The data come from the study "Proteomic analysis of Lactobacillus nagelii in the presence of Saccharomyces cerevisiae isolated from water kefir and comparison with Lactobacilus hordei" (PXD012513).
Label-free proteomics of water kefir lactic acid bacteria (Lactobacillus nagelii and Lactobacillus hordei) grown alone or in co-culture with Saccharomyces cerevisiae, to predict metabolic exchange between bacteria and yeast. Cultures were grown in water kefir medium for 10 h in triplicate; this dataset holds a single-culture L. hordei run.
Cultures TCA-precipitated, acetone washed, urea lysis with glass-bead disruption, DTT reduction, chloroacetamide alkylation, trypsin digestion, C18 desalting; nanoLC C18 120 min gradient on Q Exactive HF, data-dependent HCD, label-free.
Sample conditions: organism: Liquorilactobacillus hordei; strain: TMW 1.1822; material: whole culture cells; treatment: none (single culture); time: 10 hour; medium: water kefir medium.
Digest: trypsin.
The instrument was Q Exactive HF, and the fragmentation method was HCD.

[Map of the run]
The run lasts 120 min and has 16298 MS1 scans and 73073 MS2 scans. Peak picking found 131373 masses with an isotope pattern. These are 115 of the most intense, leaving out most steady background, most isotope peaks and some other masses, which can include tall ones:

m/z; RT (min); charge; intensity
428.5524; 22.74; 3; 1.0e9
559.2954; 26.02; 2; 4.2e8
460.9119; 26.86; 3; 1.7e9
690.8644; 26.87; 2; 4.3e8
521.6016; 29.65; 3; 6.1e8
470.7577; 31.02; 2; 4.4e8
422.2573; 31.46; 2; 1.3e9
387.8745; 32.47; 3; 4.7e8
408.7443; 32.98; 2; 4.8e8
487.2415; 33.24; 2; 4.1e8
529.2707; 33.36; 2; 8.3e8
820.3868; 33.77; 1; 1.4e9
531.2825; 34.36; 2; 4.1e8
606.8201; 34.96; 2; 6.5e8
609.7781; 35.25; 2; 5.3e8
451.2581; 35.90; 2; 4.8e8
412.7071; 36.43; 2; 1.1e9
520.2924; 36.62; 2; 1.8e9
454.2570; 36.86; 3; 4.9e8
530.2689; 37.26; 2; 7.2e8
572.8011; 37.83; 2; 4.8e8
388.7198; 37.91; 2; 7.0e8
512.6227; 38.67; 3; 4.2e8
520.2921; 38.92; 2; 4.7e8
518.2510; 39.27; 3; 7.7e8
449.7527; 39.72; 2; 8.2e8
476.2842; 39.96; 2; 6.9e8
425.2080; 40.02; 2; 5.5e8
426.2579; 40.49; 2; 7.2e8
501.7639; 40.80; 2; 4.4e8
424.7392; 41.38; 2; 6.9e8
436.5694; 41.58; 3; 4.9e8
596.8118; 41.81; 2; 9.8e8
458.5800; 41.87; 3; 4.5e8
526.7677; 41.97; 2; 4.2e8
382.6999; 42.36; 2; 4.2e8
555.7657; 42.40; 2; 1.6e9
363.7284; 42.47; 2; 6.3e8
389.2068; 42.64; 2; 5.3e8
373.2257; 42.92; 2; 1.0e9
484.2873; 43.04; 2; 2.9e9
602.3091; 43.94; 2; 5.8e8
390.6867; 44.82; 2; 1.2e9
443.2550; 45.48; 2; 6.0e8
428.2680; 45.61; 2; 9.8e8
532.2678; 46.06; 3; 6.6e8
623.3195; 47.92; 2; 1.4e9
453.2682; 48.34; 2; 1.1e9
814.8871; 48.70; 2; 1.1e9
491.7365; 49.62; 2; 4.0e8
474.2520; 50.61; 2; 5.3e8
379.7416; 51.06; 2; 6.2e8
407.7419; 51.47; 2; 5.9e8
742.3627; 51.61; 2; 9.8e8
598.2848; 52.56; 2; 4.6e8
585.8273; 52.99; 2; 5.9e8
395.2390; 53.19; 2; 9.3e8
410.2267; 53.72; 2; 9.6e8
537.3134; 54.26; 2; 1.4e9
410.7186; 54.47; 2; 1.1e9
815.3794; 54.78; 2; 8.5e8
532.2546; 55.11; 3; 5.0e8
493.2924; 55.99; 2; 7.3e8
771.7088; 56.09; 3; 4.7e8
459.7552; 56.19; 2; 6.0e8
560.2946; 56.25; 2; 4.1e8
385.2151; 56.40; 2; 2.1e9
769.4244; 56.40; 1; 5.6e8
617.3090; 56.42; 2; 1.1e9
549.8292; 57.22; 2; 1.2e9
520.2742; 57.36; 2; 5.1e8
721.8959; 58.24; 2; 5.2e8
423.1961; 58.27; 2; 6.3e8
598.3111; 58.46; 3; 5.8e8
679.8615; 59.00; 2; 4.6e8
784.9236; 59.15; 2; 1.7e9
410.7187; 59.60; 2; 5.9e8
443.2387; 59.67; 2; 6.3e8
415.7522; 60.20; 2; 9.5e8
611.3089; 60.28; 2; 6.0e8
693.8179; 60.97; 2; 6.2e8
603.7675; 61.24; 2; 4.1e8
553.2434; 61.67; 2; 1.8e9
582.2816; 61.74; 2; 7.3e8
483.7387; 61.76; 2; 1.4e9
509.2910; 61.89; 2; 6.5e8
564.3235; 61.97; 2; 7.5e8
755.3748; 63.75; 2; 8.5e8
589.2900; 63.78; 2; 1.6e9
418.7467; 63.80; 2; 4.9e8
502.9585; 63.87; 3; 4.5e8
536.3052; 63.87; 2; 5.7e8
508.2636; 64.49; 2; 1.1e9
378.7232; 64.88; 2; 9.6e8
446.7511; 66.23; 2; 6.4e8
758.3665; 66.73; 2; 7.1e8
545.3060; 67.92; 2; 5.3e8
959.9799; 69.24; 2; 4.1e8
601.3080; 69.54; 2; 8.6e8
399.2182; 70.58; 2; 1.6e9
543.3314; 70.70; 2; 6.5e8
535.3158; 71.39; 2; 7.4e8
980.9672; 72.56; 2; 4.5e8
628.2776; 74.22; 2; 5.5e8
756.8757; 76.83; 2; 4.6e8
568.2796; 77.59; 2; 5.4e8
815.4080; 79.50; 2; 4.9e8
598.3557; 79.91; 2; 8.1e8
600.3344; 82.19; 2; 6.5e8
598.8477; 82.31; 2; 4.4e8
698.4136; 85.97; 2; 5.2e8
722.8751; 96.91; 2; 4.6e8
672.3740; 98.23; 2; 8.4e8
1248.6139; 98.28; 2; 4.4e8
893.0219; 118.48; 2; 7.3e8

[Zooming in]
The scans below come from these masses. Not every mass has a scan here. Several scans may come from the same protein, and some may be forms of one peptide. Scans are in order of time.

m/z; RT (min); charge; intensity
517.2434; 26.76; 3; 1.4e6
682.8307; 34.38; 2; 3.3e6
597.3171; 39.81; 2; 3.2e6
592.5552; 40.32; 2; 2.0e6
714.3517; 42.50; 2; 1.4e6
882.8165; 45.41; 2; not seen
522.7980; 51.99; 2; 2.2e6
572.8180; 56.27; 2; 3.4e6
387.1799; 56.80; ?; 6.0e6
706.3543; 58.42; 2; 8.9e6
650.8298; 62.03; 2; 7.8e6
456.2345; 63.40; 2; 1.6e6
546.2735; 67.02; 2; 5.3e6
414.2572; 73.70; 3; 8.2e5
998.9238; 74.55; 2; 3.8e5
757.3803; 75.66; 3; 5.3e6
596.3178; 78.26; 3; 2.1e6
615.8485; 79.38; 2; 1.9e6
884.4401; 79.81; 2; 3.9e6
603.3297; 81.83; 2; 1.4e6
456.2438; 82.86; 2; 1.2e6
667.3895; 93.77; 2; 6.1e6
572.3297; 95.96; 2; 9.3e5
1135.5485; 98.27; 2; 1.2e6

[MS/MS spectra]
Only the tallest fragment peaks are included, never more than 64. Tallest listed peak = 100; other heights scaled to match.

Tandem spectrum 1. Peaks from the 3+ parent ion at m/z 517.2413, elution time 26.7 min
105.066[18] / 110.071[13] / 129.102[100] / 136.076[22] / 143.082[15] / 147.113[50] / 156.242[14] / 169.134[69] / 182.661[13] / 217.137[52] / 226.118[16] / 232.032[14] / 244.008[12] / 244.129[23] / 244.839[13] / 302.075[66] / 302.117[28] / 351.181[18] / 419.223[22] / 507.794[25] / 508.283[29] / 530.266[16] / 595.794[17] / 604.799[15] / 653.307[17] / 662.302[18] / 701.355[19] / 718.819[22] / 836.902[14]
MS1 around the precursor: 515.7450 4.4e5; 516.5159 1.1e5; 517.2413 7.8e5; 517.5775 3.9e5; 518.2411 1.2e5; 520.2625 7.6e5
Suggested sequence: LMDKAEAEDQGTNK
Estimated confidence: 90%
From: Uncharacterized protein (BSQ49_05375, A0A3S6QP18, Liquorilactobacillus hordei)
Annotated peaks: 129.102 y(1)-H2O | 147.113 y(1) | 217.137 a(2) | 244.129 y(2)-NH3 | 419.223 y(4) | 530.266 y(5)-NH3 | 595.794 y(11)^2 | 653.307 y(12)^2 | 662.302 y(6) | 718.819 y(13)^2

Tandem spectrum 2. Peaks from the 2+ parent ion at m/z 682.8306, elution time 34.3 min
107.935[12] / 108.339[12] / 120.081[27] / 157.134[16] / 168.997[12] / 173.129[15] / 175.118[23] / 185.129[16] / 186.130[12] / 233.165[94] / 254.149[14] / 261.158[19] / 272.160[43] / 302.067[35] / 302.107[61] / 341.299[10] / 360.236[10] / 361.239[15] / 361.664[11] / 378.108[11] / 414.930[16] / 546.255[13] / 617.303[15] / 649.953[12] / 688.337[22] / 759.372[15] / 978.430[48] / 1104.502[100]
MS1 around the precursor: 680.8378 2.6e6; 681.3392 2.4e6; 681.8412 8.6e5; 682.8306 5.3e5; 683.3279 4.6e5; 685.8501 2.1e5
Suggested sequence: IFSSGNAAANQER
Estimated confidence: 99%
From: CRISPR-associated endonuclease Cas9 (cas9, A0A3S6QW27, Liquorilactobacillus hordei)
Annotated peaks: 120.081 imm. F | 175.118 y(1) | 233.165 a(2) | 261.158 b(2) | 546.255 y(4) | 617.303 y(5) | 688.337 y(6) | 759.372 y(7) | 1104.502 y(11)

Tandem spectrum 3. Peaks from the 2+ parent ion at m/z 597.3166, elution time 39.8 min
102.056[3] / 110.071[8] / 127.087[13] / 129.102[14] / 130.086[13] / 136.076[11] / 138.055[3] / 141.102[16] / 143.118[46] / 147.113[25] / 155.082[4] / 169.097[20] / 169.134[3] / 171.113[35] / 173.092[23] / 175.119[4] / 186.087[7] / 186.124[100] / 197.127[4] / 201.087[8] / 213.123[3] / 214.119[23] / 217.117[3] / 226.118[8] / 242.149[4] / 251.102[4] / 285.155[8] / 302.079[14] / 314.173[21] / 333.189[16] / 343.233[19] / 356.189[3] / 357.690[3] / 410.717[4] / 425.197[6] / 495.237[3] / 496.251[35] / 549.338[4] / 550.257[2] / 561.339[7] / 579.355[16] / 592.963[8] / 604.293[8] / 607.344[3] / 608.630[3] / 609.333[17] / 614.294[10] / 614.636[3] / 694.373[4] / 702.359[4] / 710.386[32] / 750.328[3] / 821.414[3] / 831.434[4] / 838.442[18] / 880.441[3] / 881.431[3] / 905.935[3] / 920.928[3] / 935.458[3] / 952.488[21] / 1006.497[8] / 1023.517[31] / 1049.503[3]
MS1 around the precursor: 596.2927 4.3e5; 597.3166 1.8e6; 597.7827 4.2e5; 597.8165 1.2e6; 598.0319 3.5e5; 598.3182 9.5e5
Suggested sequence: AVANQTIYGTR
Estimated confidence: 99%
From: CRISPR-associated endonuclease Cas9 (cas9, A0A3S6QW27, Liquorilactobacillus hordei)
Annotated peaks: 136.076 imm. Y | 143.118 a(2) | 171.113 b(2) | 175.119 y(1) | 242.149 b(3) | 285.155 int(VAN) | 333.189 y(3) | 356.189 b(4) | 410.717 y(7)-H2O^2 | 496.251 y(4) | 609.333 y(5) | 710.386 y(6) | 821.414 y(7)-NH3 | 838.442 y(7) | 935.458 y(8)-NH3 | 952.488 y(8) | 1006.497 y(9)-NH3 | 1023.517 y(9)

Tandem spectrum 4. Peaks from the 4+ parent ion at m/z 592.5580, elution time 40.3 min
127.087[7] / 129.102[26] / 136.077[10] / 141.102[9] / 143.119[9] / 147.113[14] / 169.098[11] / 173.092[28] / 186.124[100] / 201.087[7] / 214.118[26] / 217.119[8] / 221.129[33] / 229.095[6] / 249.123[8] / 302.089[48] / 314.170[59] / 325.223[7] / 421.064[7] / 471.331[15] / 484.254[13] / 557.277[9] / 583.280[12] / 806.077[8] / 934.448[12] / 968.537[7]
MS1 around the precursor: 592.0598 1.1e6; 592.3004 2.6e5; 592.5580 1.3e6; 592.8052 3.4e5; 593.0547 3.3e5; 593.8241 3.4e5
Suggested sequence: unknown

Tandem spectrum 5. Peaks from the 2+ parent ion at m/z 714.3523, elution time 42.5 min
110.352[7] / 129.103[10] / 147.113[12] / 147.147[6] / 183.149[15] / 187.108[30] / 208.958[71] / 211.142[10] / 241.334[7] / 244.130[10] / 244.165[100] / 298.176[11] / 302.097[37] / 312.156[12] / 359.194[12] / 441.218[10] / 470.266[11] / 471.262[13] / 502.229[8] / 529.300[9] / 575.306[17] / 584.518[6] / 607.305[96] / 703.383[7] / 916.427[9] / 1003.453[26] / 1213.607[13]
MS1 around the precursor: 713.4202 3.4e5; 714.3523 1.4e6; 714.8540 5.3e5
Suggested sequence: DVPLSSQM(ox)IHER
Estimated confidence: 90%
From: Transcriptional regulator (BSQ49_01405, A0A3S6QM80, Liquorilactobacillus hordei)
Annotated peaks: 187.108 a(2) | 298.176 int(PLS) | 312.156 b(3) | 441.218 y(3) | 502.229 y(8)^2 | 575.306 y(10)-CH4SO^2 | 607.305 y(10)^2 | 916.427 y(7) | 1003.453 y(8) | 1213.607 y(10)

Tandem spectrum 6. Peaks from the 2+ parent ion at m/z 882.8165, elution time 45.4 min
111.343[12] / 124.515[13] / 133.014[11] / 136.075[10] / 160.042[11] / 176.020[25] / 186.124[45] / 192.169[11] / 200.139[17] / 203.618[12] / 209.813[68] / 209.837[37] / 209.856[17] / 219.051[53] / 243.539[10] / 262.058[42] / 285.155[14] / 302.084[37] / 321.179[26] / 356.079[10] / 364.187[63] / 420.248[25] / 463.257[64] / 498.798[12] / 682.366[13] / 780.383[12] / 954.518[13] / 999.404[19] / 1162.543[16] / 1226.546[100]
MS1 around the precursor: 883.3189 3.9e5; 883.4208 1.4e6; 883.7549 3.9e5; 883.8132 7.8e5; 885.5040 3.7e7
Suggested sequence: unidentified

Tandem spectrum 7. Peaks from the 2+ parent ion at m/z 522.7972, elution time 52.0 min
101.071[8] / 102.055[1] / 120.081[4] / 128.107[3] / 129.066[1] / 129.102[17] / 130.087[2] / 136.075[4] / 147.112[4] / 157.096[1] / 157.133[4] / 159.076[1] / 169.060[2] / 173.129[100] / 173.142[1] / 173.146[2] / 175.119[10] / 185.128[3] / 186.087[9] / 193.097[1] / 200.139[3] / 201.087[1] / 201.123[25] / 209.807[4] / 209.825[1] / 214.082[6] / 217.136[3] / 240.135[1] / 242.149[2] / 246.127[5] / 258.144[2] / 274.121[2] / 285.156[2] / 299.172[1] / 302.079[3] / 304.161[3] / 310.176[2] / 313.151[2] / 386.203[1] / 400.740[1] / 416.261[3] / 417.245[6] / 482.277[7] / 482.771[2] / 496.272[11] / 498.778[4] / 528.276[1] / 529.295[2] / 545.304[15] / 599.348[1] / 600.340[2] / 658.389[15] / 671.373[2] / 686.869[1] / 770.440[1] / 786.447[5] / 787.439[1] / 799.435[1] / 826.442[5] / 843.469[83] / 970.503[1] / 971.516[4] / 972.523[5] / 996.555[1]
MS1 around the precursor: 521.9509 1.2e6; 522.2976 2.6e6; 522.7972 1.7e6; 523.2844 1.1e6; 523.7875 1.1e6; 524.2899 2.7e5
Suggested sequence: TVGQIQLER isolated at M+1
Estimated confidence: 99%
From: CRISPR-associated endonuclease Cas9 (cas9, A0A3S6QW27, Liquorilactobacillus hordei)
Annotated peaks: 101.071 imm. Q | 102.055 imm. E | 129.102 int(VG-CO) | 157.096 int(VG) | 173.129 a(2) | 175.119 y(1) | 186.087 int(GQ) | 201.123 b(2) | 240.135 b(3)-H2O | 242.149 int(QI) | 258.144 b(3) | 285.156 int(VGQ) | 299.172 int(GQI) | 304.161 y(2) | 386.203 b(4) | 417.245 y(3) | 528.276 y(4)-NH3 | 545.304 y(4) | 658.389 y(5) | 786.447 y(6) | 826.442 y(7)-NH3 | 843.469 y(7)

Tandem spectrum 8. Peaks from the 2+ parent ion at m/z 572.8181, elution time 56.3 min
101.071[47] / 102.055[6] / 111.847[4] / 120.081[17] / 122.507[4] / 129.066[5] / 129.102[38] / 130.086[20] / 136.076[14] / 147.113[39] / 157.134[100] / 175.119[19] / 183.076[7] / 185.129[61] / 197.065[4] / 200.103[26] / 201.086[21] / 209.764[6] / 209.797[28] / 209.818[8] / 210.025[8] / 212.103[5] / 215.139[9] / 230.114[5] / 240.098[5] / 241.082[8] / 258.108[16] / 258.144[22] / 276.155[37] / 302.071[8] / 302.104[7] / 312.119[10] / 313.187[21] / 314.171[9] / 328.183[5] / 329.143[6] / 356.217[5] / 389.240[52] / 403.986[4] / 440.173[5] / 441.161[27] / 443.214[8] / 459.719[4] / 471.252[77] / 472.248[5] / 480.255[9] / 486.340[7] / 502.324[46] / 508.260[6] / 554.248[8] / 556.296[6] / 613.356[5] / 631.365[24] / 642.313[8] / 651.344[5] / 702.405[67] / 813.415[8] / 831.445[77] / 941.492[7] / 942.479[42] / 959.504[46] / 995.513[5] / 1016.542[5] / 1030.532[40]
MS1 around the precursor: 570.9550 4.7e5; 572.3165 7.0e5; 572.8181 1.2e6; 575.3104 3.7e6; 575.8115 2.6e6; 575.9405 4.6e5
Suggested sequence: LAQEAEILEK isolated at M+1
Estimated confidence: 99%
From: CRISPR-associated endonuclease Cas9 (cas9, A0A3S6QW27, Liquorilactobacillus hordei)
Annotated peaks: 101.071 imm. Q | 102.055 imm. E | 129.102 y(1)-H2O | 130.086 y(1)-NH3 | 147.113 y(1) | 157.134 a(2) | 183.076 int(EA-H2O) | 185.129 b(2) | 200.103 int(AQ) | 201.086 int(EA) | 230.114 int(QE-CO) | 240.098 int(QE-H2O) | 258.108 int(QE) | 258.144 y(2)-H2O | 276.155 y(2) | 313.187 b(3) | 314.171 int(AEI) | 329.143 int(AQE) | 356.217 int(EIL) | 389.240 y(3) | 443.214 int(EAEI) | 471.252 y(8)-H2O^2 | 480.255 y(8)^2 | 502.324 y(4) | 613.356 y(5)-H2O | 631.365 y(5) | 642.313 b(6) | 702.405 y(6) | 831.445 y(7) | 941.492 y(8)-H2O | 942.479 y(8)-NH3 | 959.504 y(8) | 1030.532 y(9)

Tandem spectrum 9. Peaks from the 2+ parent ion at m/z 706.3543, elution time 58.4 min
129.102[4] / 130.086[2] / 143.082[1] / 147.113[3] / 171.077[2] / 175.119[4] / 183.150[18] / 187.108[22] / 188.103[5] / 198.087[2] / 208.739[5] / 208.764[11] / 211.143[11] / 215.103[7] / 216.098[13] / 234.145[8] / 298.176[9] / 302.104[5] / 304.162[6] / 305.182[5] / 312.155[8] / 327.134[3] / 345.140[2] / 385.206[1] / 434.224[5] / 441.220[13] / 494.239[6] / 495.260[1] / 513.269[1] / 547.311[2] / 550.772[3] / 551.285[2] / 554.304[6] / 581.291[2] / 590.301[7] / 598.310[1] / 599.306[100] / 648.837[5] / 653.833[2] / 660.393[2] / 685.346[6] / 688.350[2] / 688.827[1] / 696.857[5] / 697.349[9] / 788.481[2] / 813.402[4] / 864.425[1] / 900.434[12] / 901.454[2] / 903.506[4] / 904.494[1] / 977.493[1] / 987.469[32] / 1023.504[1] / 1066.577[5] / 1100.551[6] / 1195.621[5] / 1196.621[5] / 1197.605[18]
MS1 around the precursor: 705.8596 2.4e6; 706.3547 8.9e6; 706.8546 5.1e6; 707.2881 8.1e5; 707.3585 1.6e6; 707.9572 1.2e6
Against scan 5, the neutral mass is about 16.00 Da lighter. Shared peaks include scan 5's b(3) and y(3). Shifted by that mass, divided by the ion's charge: scan 5's y(7) to 900.434, y(8) to 987.469, y(8)^2 to 494.239, y(10) to 1197.605.
Suggested sequence: DVPLSSQMIHER
Estimated confidence: 99%
From: Transcriptional regulator (BSQ49_01405, A0A3S6QM80, Liquorilactobacillus hordei)
Annotated peaks: 175.119 y(1) | 183.150 int(PL-CO) | 187.108 a(2) | 211.143 int(PL) | 215.103 b(2) | 298.176 int(PLS) | 304.162 y(2) | 312.155 b(3) | 385.206 int(PLSS) | 441.220 y(3) | 494.239 y(8)^2 | 513.269 int(PLSSQ) | 554.304 y(4) | 581.291 b(6)-H2O | 590.301 y(10)-H2O^2 | 599.306 b(6) | 648.837 y(11)^2 | 685.346 y(5) | 697.349 p-H2O^2 | 813.402 y(6) | 900.434 y(7) | 987.469 y(8) | 1100.551 y(9) | 1197.605 y(10)
Probably mixed in: NTEYDKLIEASK, charge 2, m/z 705.86; its peaks: 147.113 y(1) | 216.098 b(2) | 234.145 y(2) | 305.182 y(3) | 345.140 b(3) | 434.224 y(4) | 547.311 y(5) | 660.393 y(6) | 977.493 b(8) | 1066.577 y(9) | 1195.621 y(10)

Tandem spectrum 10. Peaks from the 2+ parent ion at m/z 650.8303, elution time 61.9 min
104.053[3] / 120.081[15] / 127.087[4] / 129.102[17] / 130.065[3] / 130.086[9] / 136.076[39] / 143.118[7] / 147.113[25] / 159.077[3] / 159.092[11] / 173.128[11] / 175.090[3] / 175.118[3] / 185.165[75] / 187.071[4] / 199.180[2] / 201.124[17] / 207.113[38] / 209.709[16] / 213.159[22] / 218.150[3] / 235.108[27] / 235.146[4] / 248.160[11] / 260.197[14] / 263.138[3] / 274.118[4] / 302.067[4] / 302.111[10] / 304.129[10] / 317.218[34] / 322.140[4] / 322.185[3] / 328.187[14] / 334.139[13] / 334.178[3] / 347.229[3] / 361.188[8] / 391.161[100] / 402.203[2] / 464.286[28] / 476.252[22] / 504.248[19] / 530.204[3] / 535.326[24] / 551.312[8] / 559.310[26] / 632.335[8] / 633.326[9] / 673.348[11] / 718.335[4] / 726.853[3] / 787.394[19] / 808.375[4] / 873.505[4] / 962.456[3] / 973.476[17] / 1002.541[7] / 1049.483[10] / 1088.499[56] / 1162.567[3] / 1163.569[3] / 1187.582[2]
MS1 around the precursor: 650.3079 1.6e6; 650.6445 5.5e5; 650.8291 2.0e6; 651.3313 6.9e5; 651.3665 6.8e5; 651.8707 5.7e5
Suggested sequence: LVDWNNPDVTK
Estimated confidence: 99%
From: Transcriptional regulator (BSQ49_01405, A0A3S6QM80, Liquorilactobacillus hordei)
Annotated peaks: 129.102 y(1)-H2O | 130.086 y(1)-NH3 | 147.113 y(1) | 159.092 imm. W | 185.165 a(2) | 213.159 b(2) | 248.160 y(2) | 328.187 b(3) | 347.229 y(3) | 559.310 y(5) | 673.348 y(6) | 787.394 y(7) | 973.476 y(8) | 1088.499 y(9)
Probably mixed in: AYVYASMLSDQDTNNKK, charge 3, m/z 649.98; its peaks: 235.108 b(2) | 334.178 b(3) | 962.456 y(8) | 1049.483 y(9) | 1162.567 y(10)

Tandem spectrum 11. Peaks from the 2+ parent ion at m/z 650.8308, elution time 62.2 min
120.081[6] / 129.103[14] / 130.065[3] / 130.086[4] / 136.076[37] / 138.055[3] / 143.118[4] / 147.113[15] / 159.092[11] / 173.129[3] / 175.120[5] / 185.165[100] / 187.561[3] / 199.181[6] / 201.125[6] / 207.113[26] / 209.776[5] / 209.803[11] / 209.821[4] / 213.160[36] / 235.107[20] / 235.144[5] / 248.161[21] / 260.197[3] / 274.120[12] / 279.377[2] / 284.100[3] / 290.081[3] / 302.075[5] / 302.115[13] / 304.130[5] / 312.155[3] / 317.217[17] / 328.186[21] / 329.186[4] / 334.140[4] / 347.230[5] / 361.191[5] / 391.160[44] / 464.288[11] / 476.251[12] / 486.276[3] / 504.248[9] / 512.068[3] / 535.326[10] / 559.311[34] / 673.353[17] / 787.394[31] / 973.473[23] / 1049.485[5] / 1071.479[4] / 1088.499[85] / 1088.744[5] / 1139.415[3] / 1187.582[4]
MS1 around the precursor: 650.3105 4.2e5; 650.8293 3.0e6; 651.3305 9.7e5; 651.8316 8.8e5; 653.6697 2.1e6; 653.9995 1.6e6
Same precursor as scan 10 and at about the same time. The peaks in common include that scan's y(1), y(2), y(3), y(5), y(6), y(7), y(8) and y(9).
Suggested sequence: LVDWNNPDVTK
Estimated confidence: 99%
From: Transcriptional regulator (BSQ49_01405, A0A3S6QM80, Liquorilactobacillus hordei)
Annotated peaks: 129.103 y(1)-H2O | 130.086 y(1)-NH3 | 147.113 y(1) | 159.092 imm. W | 173.129 int(VT-CO) | 185.165 a(2) | 201.125 int(VT) | 213.160 b(2) | 248.161 y(2) | 274.120 int(DW-CO) | 302.115 int(DW) | 312.155 int(PDV) | 328.186 b(3) | 347.230 y(3) | 559.311 y(5) | 673.353 y(6) | 787.394 y(7) | 973.473 y(8) | 1071.479 y(9)-NH3 | 1088.499 y(9) | 1187.582 y(10)

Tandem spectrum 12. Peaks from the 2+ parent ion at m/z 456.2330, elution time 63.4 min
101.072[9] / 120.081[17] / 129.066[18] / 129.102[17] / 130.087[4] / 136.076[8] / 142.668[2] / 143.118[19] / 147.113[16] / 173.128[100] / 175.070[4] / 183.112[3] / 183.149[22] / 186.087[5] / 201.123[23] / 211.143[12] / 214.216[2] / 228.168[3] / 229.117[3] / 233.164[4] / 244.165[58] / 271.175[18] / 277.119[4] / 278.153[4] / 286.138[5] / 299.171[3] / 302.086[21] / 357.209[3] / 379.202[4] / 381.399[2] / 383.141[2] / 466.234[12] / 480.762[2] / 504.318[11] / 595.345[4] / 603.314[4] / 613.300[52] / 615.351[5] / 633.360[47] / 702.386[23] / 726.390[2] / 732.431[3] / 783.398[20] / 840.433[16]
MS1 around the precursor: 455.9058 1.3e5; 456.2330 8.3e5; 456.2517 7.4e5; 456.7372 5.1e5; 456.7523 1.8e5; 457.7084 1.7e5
Suggested sequence: AGGIFSTMK
Estimated confidence: 90%
From: Uncharacterized protein (BSQ49_05375, A0A3S6QP18, Liquorilactobacillus hordei)
Annotated peaks: 101.072 a(2) | 120.081 imm. F | 129.066 b(2) | 129.102 y(1)-H2O | 130.087 y(1)-NH3 | 147.113 y(1) | 186.087 b(3) | 271.175 a(4) | 278.153 y(2) | 299.171 b(4) | 379.202 y(3) | 466.234 y(4) | 613.300 y(5) | 726.390 y(6) | 783.398 y(7) | 840.433 y(8)

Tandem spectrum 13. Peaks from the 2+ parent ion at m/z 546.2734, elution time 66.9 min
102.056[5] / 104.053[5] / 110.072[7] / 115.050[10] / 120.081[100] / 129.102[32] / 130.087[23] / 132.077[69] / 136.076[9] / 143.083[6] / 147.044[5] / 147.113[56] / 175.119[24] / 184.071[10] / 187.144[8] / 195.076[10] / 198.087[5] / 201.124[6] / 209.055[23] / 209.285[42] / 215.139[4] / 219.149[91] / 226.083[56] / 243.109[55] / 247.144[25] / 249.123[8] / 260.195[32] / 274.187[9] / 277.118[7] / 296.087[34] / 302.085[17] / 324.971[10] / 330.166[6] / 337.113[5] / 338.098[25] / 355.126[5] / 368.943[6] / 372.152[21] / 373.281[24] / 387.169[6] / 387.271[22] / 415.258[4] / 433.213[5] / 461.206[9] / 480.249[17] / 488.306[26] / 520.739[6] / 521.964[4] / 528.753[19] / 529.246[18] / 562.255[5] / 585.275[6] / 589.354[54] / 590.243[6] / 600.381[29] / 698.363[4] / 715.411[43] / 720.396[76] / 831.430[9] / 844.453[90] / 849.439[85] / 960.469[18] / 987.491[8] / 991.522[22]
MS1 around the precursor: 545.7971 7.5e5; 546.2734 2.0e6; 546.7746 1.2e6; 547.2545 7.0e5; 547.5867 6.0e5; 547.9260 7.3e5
Suggested sequence: NQEMTDLLK
Estimated confidence: 99%
From: Transcriptional regulator (BSQ49_01405, A0A3S6QM80, Liquorilactobacillus hordei)
Annotated peaks: 102.056 imm. E | 104.053 imm. M | 129.102 y(1)-H2O | 130.087 y(1)-NH3 | 147.113 y(1) | 226.083 b(2)-NH3 | 243.109 b(2) | 260.195 y(2) | 330.166 int(TDL) | 355.126 b(3)-NH3 | 372.152 b(3) | 373.281 y(3) | 461.206 int(MTDL) | 480.249 y(8)-H2O^2 | 488.306 y(4) | 589.354 y(5) | 720.396 y(6) | 831.430 y(7)-H2O | 849.439 y(7) | 960.469 y(8)-NH3

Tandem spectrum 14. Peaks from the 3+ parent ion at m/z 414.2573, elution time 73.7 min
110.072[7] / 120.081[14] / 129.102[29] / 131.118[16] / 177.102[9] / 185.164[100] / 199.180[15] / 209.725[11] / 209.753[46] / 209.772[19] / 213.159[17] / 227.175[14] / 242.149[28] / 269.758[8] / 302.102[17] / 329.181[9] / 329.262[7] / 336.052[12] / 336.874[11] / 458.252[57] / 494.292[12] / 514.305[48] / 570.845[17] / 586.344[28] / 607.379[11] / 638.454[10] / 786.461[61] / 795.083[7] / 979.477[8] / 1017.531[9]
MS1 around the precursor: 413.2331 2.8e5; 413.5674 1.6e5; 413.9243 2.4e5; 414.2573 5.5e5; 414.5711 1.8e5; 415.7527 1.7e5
Suggested sequence: VILQSLKPWR isolated at M+1
Estimated confidence: 99%
From: CRISPR-associated endonuclease Cas9 (cas9, A0A3S6QW27, Liquorilactobacillus hordei)
Annotated peaks: 185.164 a(2) | 199.180 int(IL-CO) | 213.159 b(2) | 227.175 int(IL) | 242.149 int(LQ) | 329.181 int(LQS) | 458.252 y(3) | 514.305 y(8)^2 | 570.845 y(9)^2 | 586.344 y(4) | 786.461 y(6)

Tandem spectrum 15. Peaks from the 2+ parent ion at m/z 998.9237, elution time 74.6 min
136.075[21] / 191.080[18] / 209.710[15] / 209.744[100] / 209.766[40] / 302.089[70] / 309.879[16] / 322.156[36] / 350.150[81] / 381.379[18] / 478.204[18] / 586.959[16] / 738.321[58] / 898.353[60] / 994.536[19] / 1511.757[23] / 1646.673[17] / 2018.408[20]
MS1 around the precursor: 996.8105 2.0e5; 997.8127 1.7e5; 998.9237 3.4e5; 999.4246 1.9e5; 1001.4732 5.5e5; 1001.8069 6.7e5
Suggested sequence: YWYQQDTIC(cam)PYC(cam)GNK isolated at M+1
Estimated confidence: 90%
From: CRISPR-associated endonuclease Cas9 (cas9, A0A3S6QW27, Liquorilactobacillus hordei)
Annotated peaks: 136.075 imm. Y | 322.156 a(2) | 350.150 b(2) | 478.204 y(4) | 738.321 y(6) | 898.353 y(7) | 1646.673 y(13)

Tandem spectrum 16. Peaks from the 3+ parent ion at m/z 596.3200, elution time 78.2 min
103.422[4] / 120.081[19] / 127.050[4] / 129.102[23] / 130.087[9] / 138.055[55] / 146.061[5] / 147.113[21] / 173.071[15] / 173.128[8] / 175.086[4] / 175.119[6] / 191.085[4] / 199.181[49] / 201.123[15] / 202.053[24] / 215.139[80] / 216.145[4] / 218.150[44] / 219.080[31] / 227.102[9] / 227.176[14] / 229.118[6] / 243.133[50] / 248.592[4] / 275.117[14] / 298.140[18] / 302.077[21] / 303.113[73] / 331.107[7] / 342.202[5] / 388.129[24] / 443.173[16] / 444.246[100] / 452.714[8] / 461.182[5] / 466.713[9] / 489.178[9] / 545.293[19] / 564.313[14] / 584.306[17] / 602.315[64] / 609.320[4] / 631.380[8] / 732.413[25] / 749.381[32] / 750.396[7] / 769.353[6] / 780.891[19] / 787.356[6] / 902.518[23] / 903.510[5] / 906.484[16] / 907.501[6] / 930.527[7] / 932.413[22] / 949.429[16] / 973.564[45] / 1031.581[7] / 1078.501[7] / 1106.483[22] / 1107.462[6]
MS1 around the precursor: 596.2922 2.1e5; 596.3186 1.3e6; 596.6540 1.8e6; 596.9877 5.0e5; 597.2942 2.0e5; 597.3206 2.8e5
Suggested sequence: LIDIDGETGEILQDKK
Estimated confidence: 90%
From: CRISPR-associated endonuclease Cas9 (cas9, A0A3S6QW27, Liquorilactobacillus hordei)
Annotated peaks: 129.102 y(1)-H2O | 130.087 y(1)-NH3 | 147.113 y(1) | 199.181 a(2) | 227.176 b(2) | 342.202 b(3) | 609.320 y(11)^2 | 631.380 y(5) | 780.891 y(14)^2 | 930.527 y(8) | 1031.581 y(9)

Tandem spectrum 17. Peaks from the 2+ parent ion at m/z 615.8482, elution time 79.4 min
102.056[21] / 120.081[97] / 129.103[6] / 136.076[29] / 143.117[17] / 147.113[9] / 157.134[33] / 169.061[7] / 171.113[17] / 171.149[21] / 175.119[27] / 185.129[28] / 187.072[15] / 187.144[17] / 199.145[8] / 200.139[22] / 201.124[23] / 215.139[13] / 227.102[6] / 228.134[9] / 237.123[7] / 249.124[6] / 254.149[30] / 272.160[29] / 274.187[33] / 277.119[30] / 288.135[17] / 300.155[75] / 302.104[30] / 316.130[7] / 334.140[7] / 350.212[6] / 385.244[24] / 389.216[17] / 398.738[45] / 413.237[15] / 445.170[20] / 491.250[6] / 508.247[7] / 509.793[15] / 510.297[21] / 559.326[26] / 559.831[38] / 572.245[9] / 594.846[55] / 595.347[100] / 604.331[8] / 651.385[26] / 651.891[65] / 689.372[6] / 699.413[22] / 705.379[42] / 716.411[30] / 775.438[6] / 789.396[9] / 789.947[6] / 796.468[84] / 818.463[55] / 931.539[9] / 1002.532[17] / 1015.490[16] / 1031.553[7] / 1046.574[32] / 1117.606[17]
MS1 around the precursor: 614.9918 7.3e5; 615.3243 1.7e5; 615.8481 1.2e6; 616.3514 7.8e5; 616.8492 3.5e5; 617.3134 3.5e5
Suggested sequence: IADILTLNTEK
Estimated confidence: 99%
From: CRISPR-associated endonuclease Cas9 (cas9, A0A3S6QW27, Liquorilactobacillus hordei)
Annotated peaks: 102.056 imm. E | 129.103 y(1)-H2O | 147.113 y(1) | 157.134 a(2) | 185.129 b(2) | 272.160 a(3) | 300.155 b(3) | 385.244 a(4) | 413.237 b(4) | 491.250 y(4) | 604.331 y(5) | 705.379 y(6) | 818.463 y(7) | 931.539 y(8) | 1046.574 y(9) | 1117.606 y(10)

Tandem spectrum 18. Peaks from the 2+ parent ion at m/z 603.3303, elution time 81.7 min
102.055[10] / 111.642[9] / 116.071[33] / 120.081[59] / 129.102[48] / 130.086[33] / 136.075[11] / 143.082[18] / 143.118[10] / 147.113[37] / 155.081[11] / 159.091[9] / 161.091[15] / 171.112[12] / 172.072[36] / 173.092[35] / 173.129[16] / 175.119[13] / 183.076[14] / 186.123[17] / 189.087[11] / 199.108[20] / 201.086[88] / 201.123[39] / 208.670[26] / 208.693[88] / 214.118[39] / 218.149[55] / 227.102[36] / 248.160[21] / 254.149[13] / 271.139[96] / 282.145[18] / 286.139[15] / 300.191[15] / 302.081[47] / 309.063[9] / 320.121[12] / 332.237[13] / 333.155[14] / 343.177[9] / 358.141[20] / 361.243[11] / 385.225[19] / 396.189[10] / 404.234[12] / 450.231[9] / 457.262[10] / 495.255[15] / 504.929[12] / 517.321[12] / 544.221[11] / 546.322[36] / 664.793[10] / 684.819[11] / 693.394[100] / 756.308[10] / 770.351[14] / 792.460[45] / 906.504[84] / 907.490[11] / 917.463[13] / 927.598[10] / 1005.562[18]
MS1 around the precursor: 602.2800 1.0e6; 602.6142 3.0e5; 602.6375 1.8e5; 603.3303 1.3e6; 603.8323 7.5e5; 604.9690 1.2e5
Suggested sequence: EAVNVFNAITK
Estimated confidence: 99%
From: CRISPR-associated endonuclease Cas9 (cas9, A0A3S6QW27, Liquorilactobacillus hordei)
Annotated peaks: 102.055 a(1) | 120.081 imm. F | 129.102 y(1)-H2O | 130.086 y(1)-NH3 | 147.113 y(1) | 173.092 a(2) | 183.076 b(2)-H2O | 201.086 b(2) | 248.160 y(2) | 282.145 b(3)-H2O | 333.155 int(FNA) | 361.243 y(3) | 396.189 b(4)-H2O | 495.255 b(5)-H2O | 546.322 y(5) | 693.394 y(6) | 792.460 y(7) | 906.504 y(8) | 1005.562 y(9)

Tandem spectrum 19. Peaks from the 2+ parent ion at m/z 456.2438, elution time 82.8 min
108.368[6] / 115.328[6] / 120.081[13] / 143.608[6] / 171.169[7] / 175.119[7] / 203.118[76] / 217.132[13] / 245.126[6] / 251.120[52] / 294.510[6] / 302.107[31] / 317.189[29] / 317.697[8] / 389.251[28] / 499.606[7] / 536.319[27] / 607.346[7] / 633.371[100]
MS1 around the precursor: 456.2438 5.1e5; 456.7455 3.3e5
Suggested sequence: FMPFITR
Estimated confidence: 98%
From: CRISPR-associated endonuclease Cas9 (cas9, A0A3S6QW27, Liquorilactobacillus hordei)
Annotated peaks: 120.081 imm. F | 175.119 y(1) | 217.132 int(PF-CO) | 245.126 int(PF) | 251.120 a(2) | 317.189 y(5)^2 | 389.251 y(3) | 536.319 y(4) | 633.371 y(5)

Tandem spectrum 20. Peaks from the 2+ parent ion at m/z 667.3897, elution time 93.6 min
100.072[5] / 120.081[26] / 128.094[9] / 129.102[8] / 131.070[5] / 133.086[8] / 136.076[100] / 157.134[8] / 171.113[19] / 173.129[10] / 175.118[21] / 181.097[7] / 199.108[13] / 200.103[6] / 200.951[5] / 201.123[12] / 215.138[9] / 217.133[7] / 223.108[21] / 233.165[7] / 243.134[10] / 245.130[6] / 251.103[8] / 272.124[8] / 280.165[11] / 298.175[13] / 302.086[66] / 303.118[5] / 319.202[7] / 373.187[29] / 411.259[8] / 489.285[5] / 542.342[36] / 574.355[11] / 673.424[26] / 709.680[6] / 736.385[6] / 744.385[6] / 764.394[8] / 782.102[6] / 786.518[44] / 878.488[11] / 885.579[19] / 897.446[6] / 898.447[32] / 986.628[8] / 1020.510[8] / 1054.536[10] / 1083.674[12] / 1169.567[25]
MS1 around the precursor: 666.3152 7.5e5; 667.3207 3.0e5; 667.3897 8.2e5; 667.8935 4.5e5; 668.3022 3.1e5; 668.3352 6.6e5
Suggested sequence: YSPTVIVAAITAK
Estimated confidence: 99%
From: mRNA interferase (BSQ49_02555, A0A3S6QMK4, Liquorilactobacillus hordei)
Annotated peaks: 129.102 y(1)-H2O | 136.076 imm. Y | 201.123 y(2)-NH3 | 223.108 a(2) | 251.103 b(2) | 280.165 int(PTV-H2O) | 298.175 int(PTV) | 319.202 y(3) | 411.259 int(PTVI) | 542.342 y(11)^2 | 574.355 y(6) | 673.424 y(7) | 786.518 y(8) | 885.579 y(9) | 986.628 y(10) | 1083.674 y(11)

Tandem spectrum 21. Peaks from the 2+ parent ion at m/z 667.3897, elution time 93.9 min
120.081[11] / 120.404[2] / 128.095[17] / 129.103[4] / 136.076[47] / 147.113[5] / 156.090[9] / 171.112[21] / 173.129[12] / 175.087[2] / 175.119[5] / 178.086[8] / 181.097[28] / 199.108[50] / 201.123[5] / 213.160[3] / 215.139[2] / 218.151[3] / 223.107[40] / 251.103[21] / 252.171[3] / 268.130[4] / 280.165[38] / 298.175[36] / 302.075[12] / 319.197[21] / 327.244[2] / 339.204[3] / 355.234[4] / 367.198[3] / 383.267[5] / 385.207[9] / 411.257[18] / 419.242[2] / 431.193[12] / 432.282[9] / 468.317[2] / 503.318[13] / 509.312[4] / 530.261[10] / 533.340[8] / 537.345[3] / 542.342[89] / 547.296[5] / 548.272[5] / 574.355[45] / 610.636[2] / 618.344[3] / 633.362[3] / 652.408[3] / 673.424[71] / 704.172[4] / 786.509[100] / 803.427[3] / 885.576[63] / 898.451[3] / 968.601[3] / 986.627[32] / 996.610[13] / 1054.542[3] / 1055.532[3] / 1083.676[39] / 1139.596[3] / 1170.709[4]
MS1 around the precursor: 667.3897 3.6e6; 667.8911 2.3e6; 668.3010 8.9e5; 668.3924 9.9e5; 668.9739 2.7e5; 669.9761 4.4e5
The same precursor as scan 20 and at about the same time. Shared peaks include scan 20's y(3), y(6), y(7), y(8), y(9), y(10), y(11) and y(11)^2.
Suggested sequence: YSPTVIVAAITAK
Estimated confidence: 99%
From: mRNA interferase (BSQ49_02555, A0A3S6QMK4, Liquorilactobacillus hordei)
Annotated peaks: 129.103 y(1)-H2O | 136.076 imm. Y | 147.113 y(1) | 171.112 int(VA) | 181.097 int(PT-H2O) | 199.108 int(PT) | 201.123 y(2)-NH3 | 213.160 int(VI) | 215.139 int(IT) | 218.151 y(2) | 223.107 a(2) | 251.103 b(2) | 280.165 int(PTV-H2O) | 298.175 int(PTV) | 319.197 y(3) | 355.234 int(IVAA) | 383.267 int(VIVA) | 385.207 int(SPTV) | 411.257 int(PTVI) | 431.193 b(4)-H2O | 432.282 y(4) | 503.318 y(5) | 530.261 b(5)-H2O | 533.340 y(11)-H2O^2 | 542.342 y(11)^2 | 548.272 b(5) | 574.355 y(6) | 673.424 y(7) | 786.509 y(8) | 885.576 y(9) | 986.627 y(10) | 1083.676 y(11) | 1170.709 y(12)

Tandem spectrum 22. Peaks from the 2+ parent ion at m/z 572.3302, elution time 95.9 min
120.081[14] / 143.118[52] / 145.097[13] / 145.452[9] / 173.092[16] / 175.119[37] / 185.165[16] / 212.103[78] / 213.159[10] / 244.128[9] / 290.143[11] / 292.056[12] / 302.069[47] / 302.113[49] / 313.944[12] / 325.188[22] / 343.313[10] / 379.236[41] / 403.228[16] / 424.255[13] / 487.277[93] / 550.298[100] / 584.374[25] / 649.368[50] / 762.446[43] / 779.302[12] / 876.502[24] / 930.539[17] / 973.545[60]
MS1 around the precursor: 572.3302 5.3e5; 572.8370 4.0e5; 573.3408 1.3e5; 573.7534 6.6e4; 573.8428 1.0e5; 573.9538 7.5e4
Suggested sequence: unassigned

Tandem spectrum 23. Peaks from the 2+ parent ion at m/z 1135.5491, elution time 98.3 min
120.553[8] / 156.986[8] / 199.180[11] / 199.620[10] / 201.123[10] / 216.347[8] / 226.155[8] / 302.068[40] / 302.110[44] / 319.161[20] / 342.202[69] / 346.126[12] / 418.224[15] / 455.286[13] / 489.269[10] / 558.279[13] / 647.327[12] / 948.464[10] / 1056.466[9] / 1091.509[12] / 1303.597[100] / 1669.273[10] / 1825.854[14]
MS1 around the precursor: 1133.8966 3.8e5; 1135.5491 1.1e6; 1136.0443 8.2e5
Suggested sequence: LIDIFNSYPDSEEVTQVDGK isolated at M+1
Estimated confidence: 90%
From: CRISPR-associated endonuclease Cas9 (cas9, A0A3S6QW27, Liquorilactobacillus hordei)
Annotated peaks: 199.180 a(2) | 201.123 int(VT) | 319.161 y(3) | 342.202 b(3) | 418.224 y(4) | 455.286 b(4) | 489.269 int(IDIF) | 647.327 y(6) | 1091.509 y(10) | 1303.597 y(12)

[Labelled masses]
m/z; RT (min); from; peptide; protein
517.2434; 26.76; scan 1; LMDKAEAEDQGTNK; Uncharacterized protein (A0A3S6QP18)
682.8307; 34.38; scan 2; IFSSGNAAANQER; cas9
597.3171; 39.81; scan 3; AVANQTIYGTR; cas9
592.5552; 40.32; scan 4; unlabelled; -
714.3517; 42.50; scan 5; DVPLSSQM(ox)IHER; Transcriptional regulator (A0A3S6QM80)
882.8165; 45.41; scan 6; unlabelled; -
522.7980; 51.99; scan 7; TVGQIQLER isolated at M+1; cas9
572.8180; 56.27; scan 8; LAQEAEILEK isolated at M+1; cas9
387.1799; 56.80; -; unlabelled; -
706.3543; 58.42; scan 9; DVPLSSQMIHER; Transcriptional regulator (A0A3S6QM80)
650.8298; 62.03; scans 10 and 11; LVDWNNPDVTK; Transcriptional regulator (A0A3S6QM80)
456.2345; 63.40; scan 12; AGGIFSTMK; Uncharacterized protein (A0A3S6QP18)
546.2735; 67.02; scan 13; NQEMTDLLK; Transcriptional regulator (A0A3S6QM80)
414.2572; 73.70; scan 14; VILQSLKPWR isolated at M+1; cas9
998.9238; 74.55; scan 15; YWYQQDTIC(cam)PYC(cam)GNK isolated at M+1; cas9
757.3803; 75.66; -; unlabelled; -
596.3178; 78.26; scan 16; LIDIDGETGEILQDKK; cas9
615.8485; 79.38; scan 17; IADILTLNTEK; cas9
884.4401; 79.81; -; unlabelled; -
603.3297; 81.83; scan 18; EAVNVFNAITK; cas9
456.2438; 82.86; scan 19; FMPFITR; cas9
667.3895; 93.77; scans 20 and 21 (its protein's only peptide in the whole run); YSPTVIVAAITAK; mRNA interferase (A0A3S6QMK4) (rests on one peptide)
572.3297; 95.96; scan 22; unlabelled; -
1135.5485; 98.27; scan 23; LIDIFNSYPDSEEVTQVDGK isolated at M+1; cas9

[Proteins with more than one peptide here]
- Scans 1 and 12: 2 peptides of Uncharacterized protein (BSQ49_05375, A0A3S6QP18, Liquorilactobacillus hordei). These scans cover residues 147-155 and 171-184 of its 194 residues.
- Scans 2, 3, 7, 8, 14, 15, 16, 17, 18, 19 and 23: 11 peptides of CRISPR-associated endonuclease Cas9 (cas9, A0A3S6QW27, Liquorilactobacillus hordei). These scans cover residues 34-46, 162-170, 224-230, 384-394, 496-506, 578-592, 775-790, 794-803, 854-864, 928-947 and 1003-1012 of its 1170 residues.
- Scans 5, 9, 10, 11 and 13: 3 peptides of Transcriptional regulator (BSQ49_01405, A0A3S6QM80, Liquorilactobacillus hordei). These scans cover residues 23-34 and 149-168 of its 172 residues.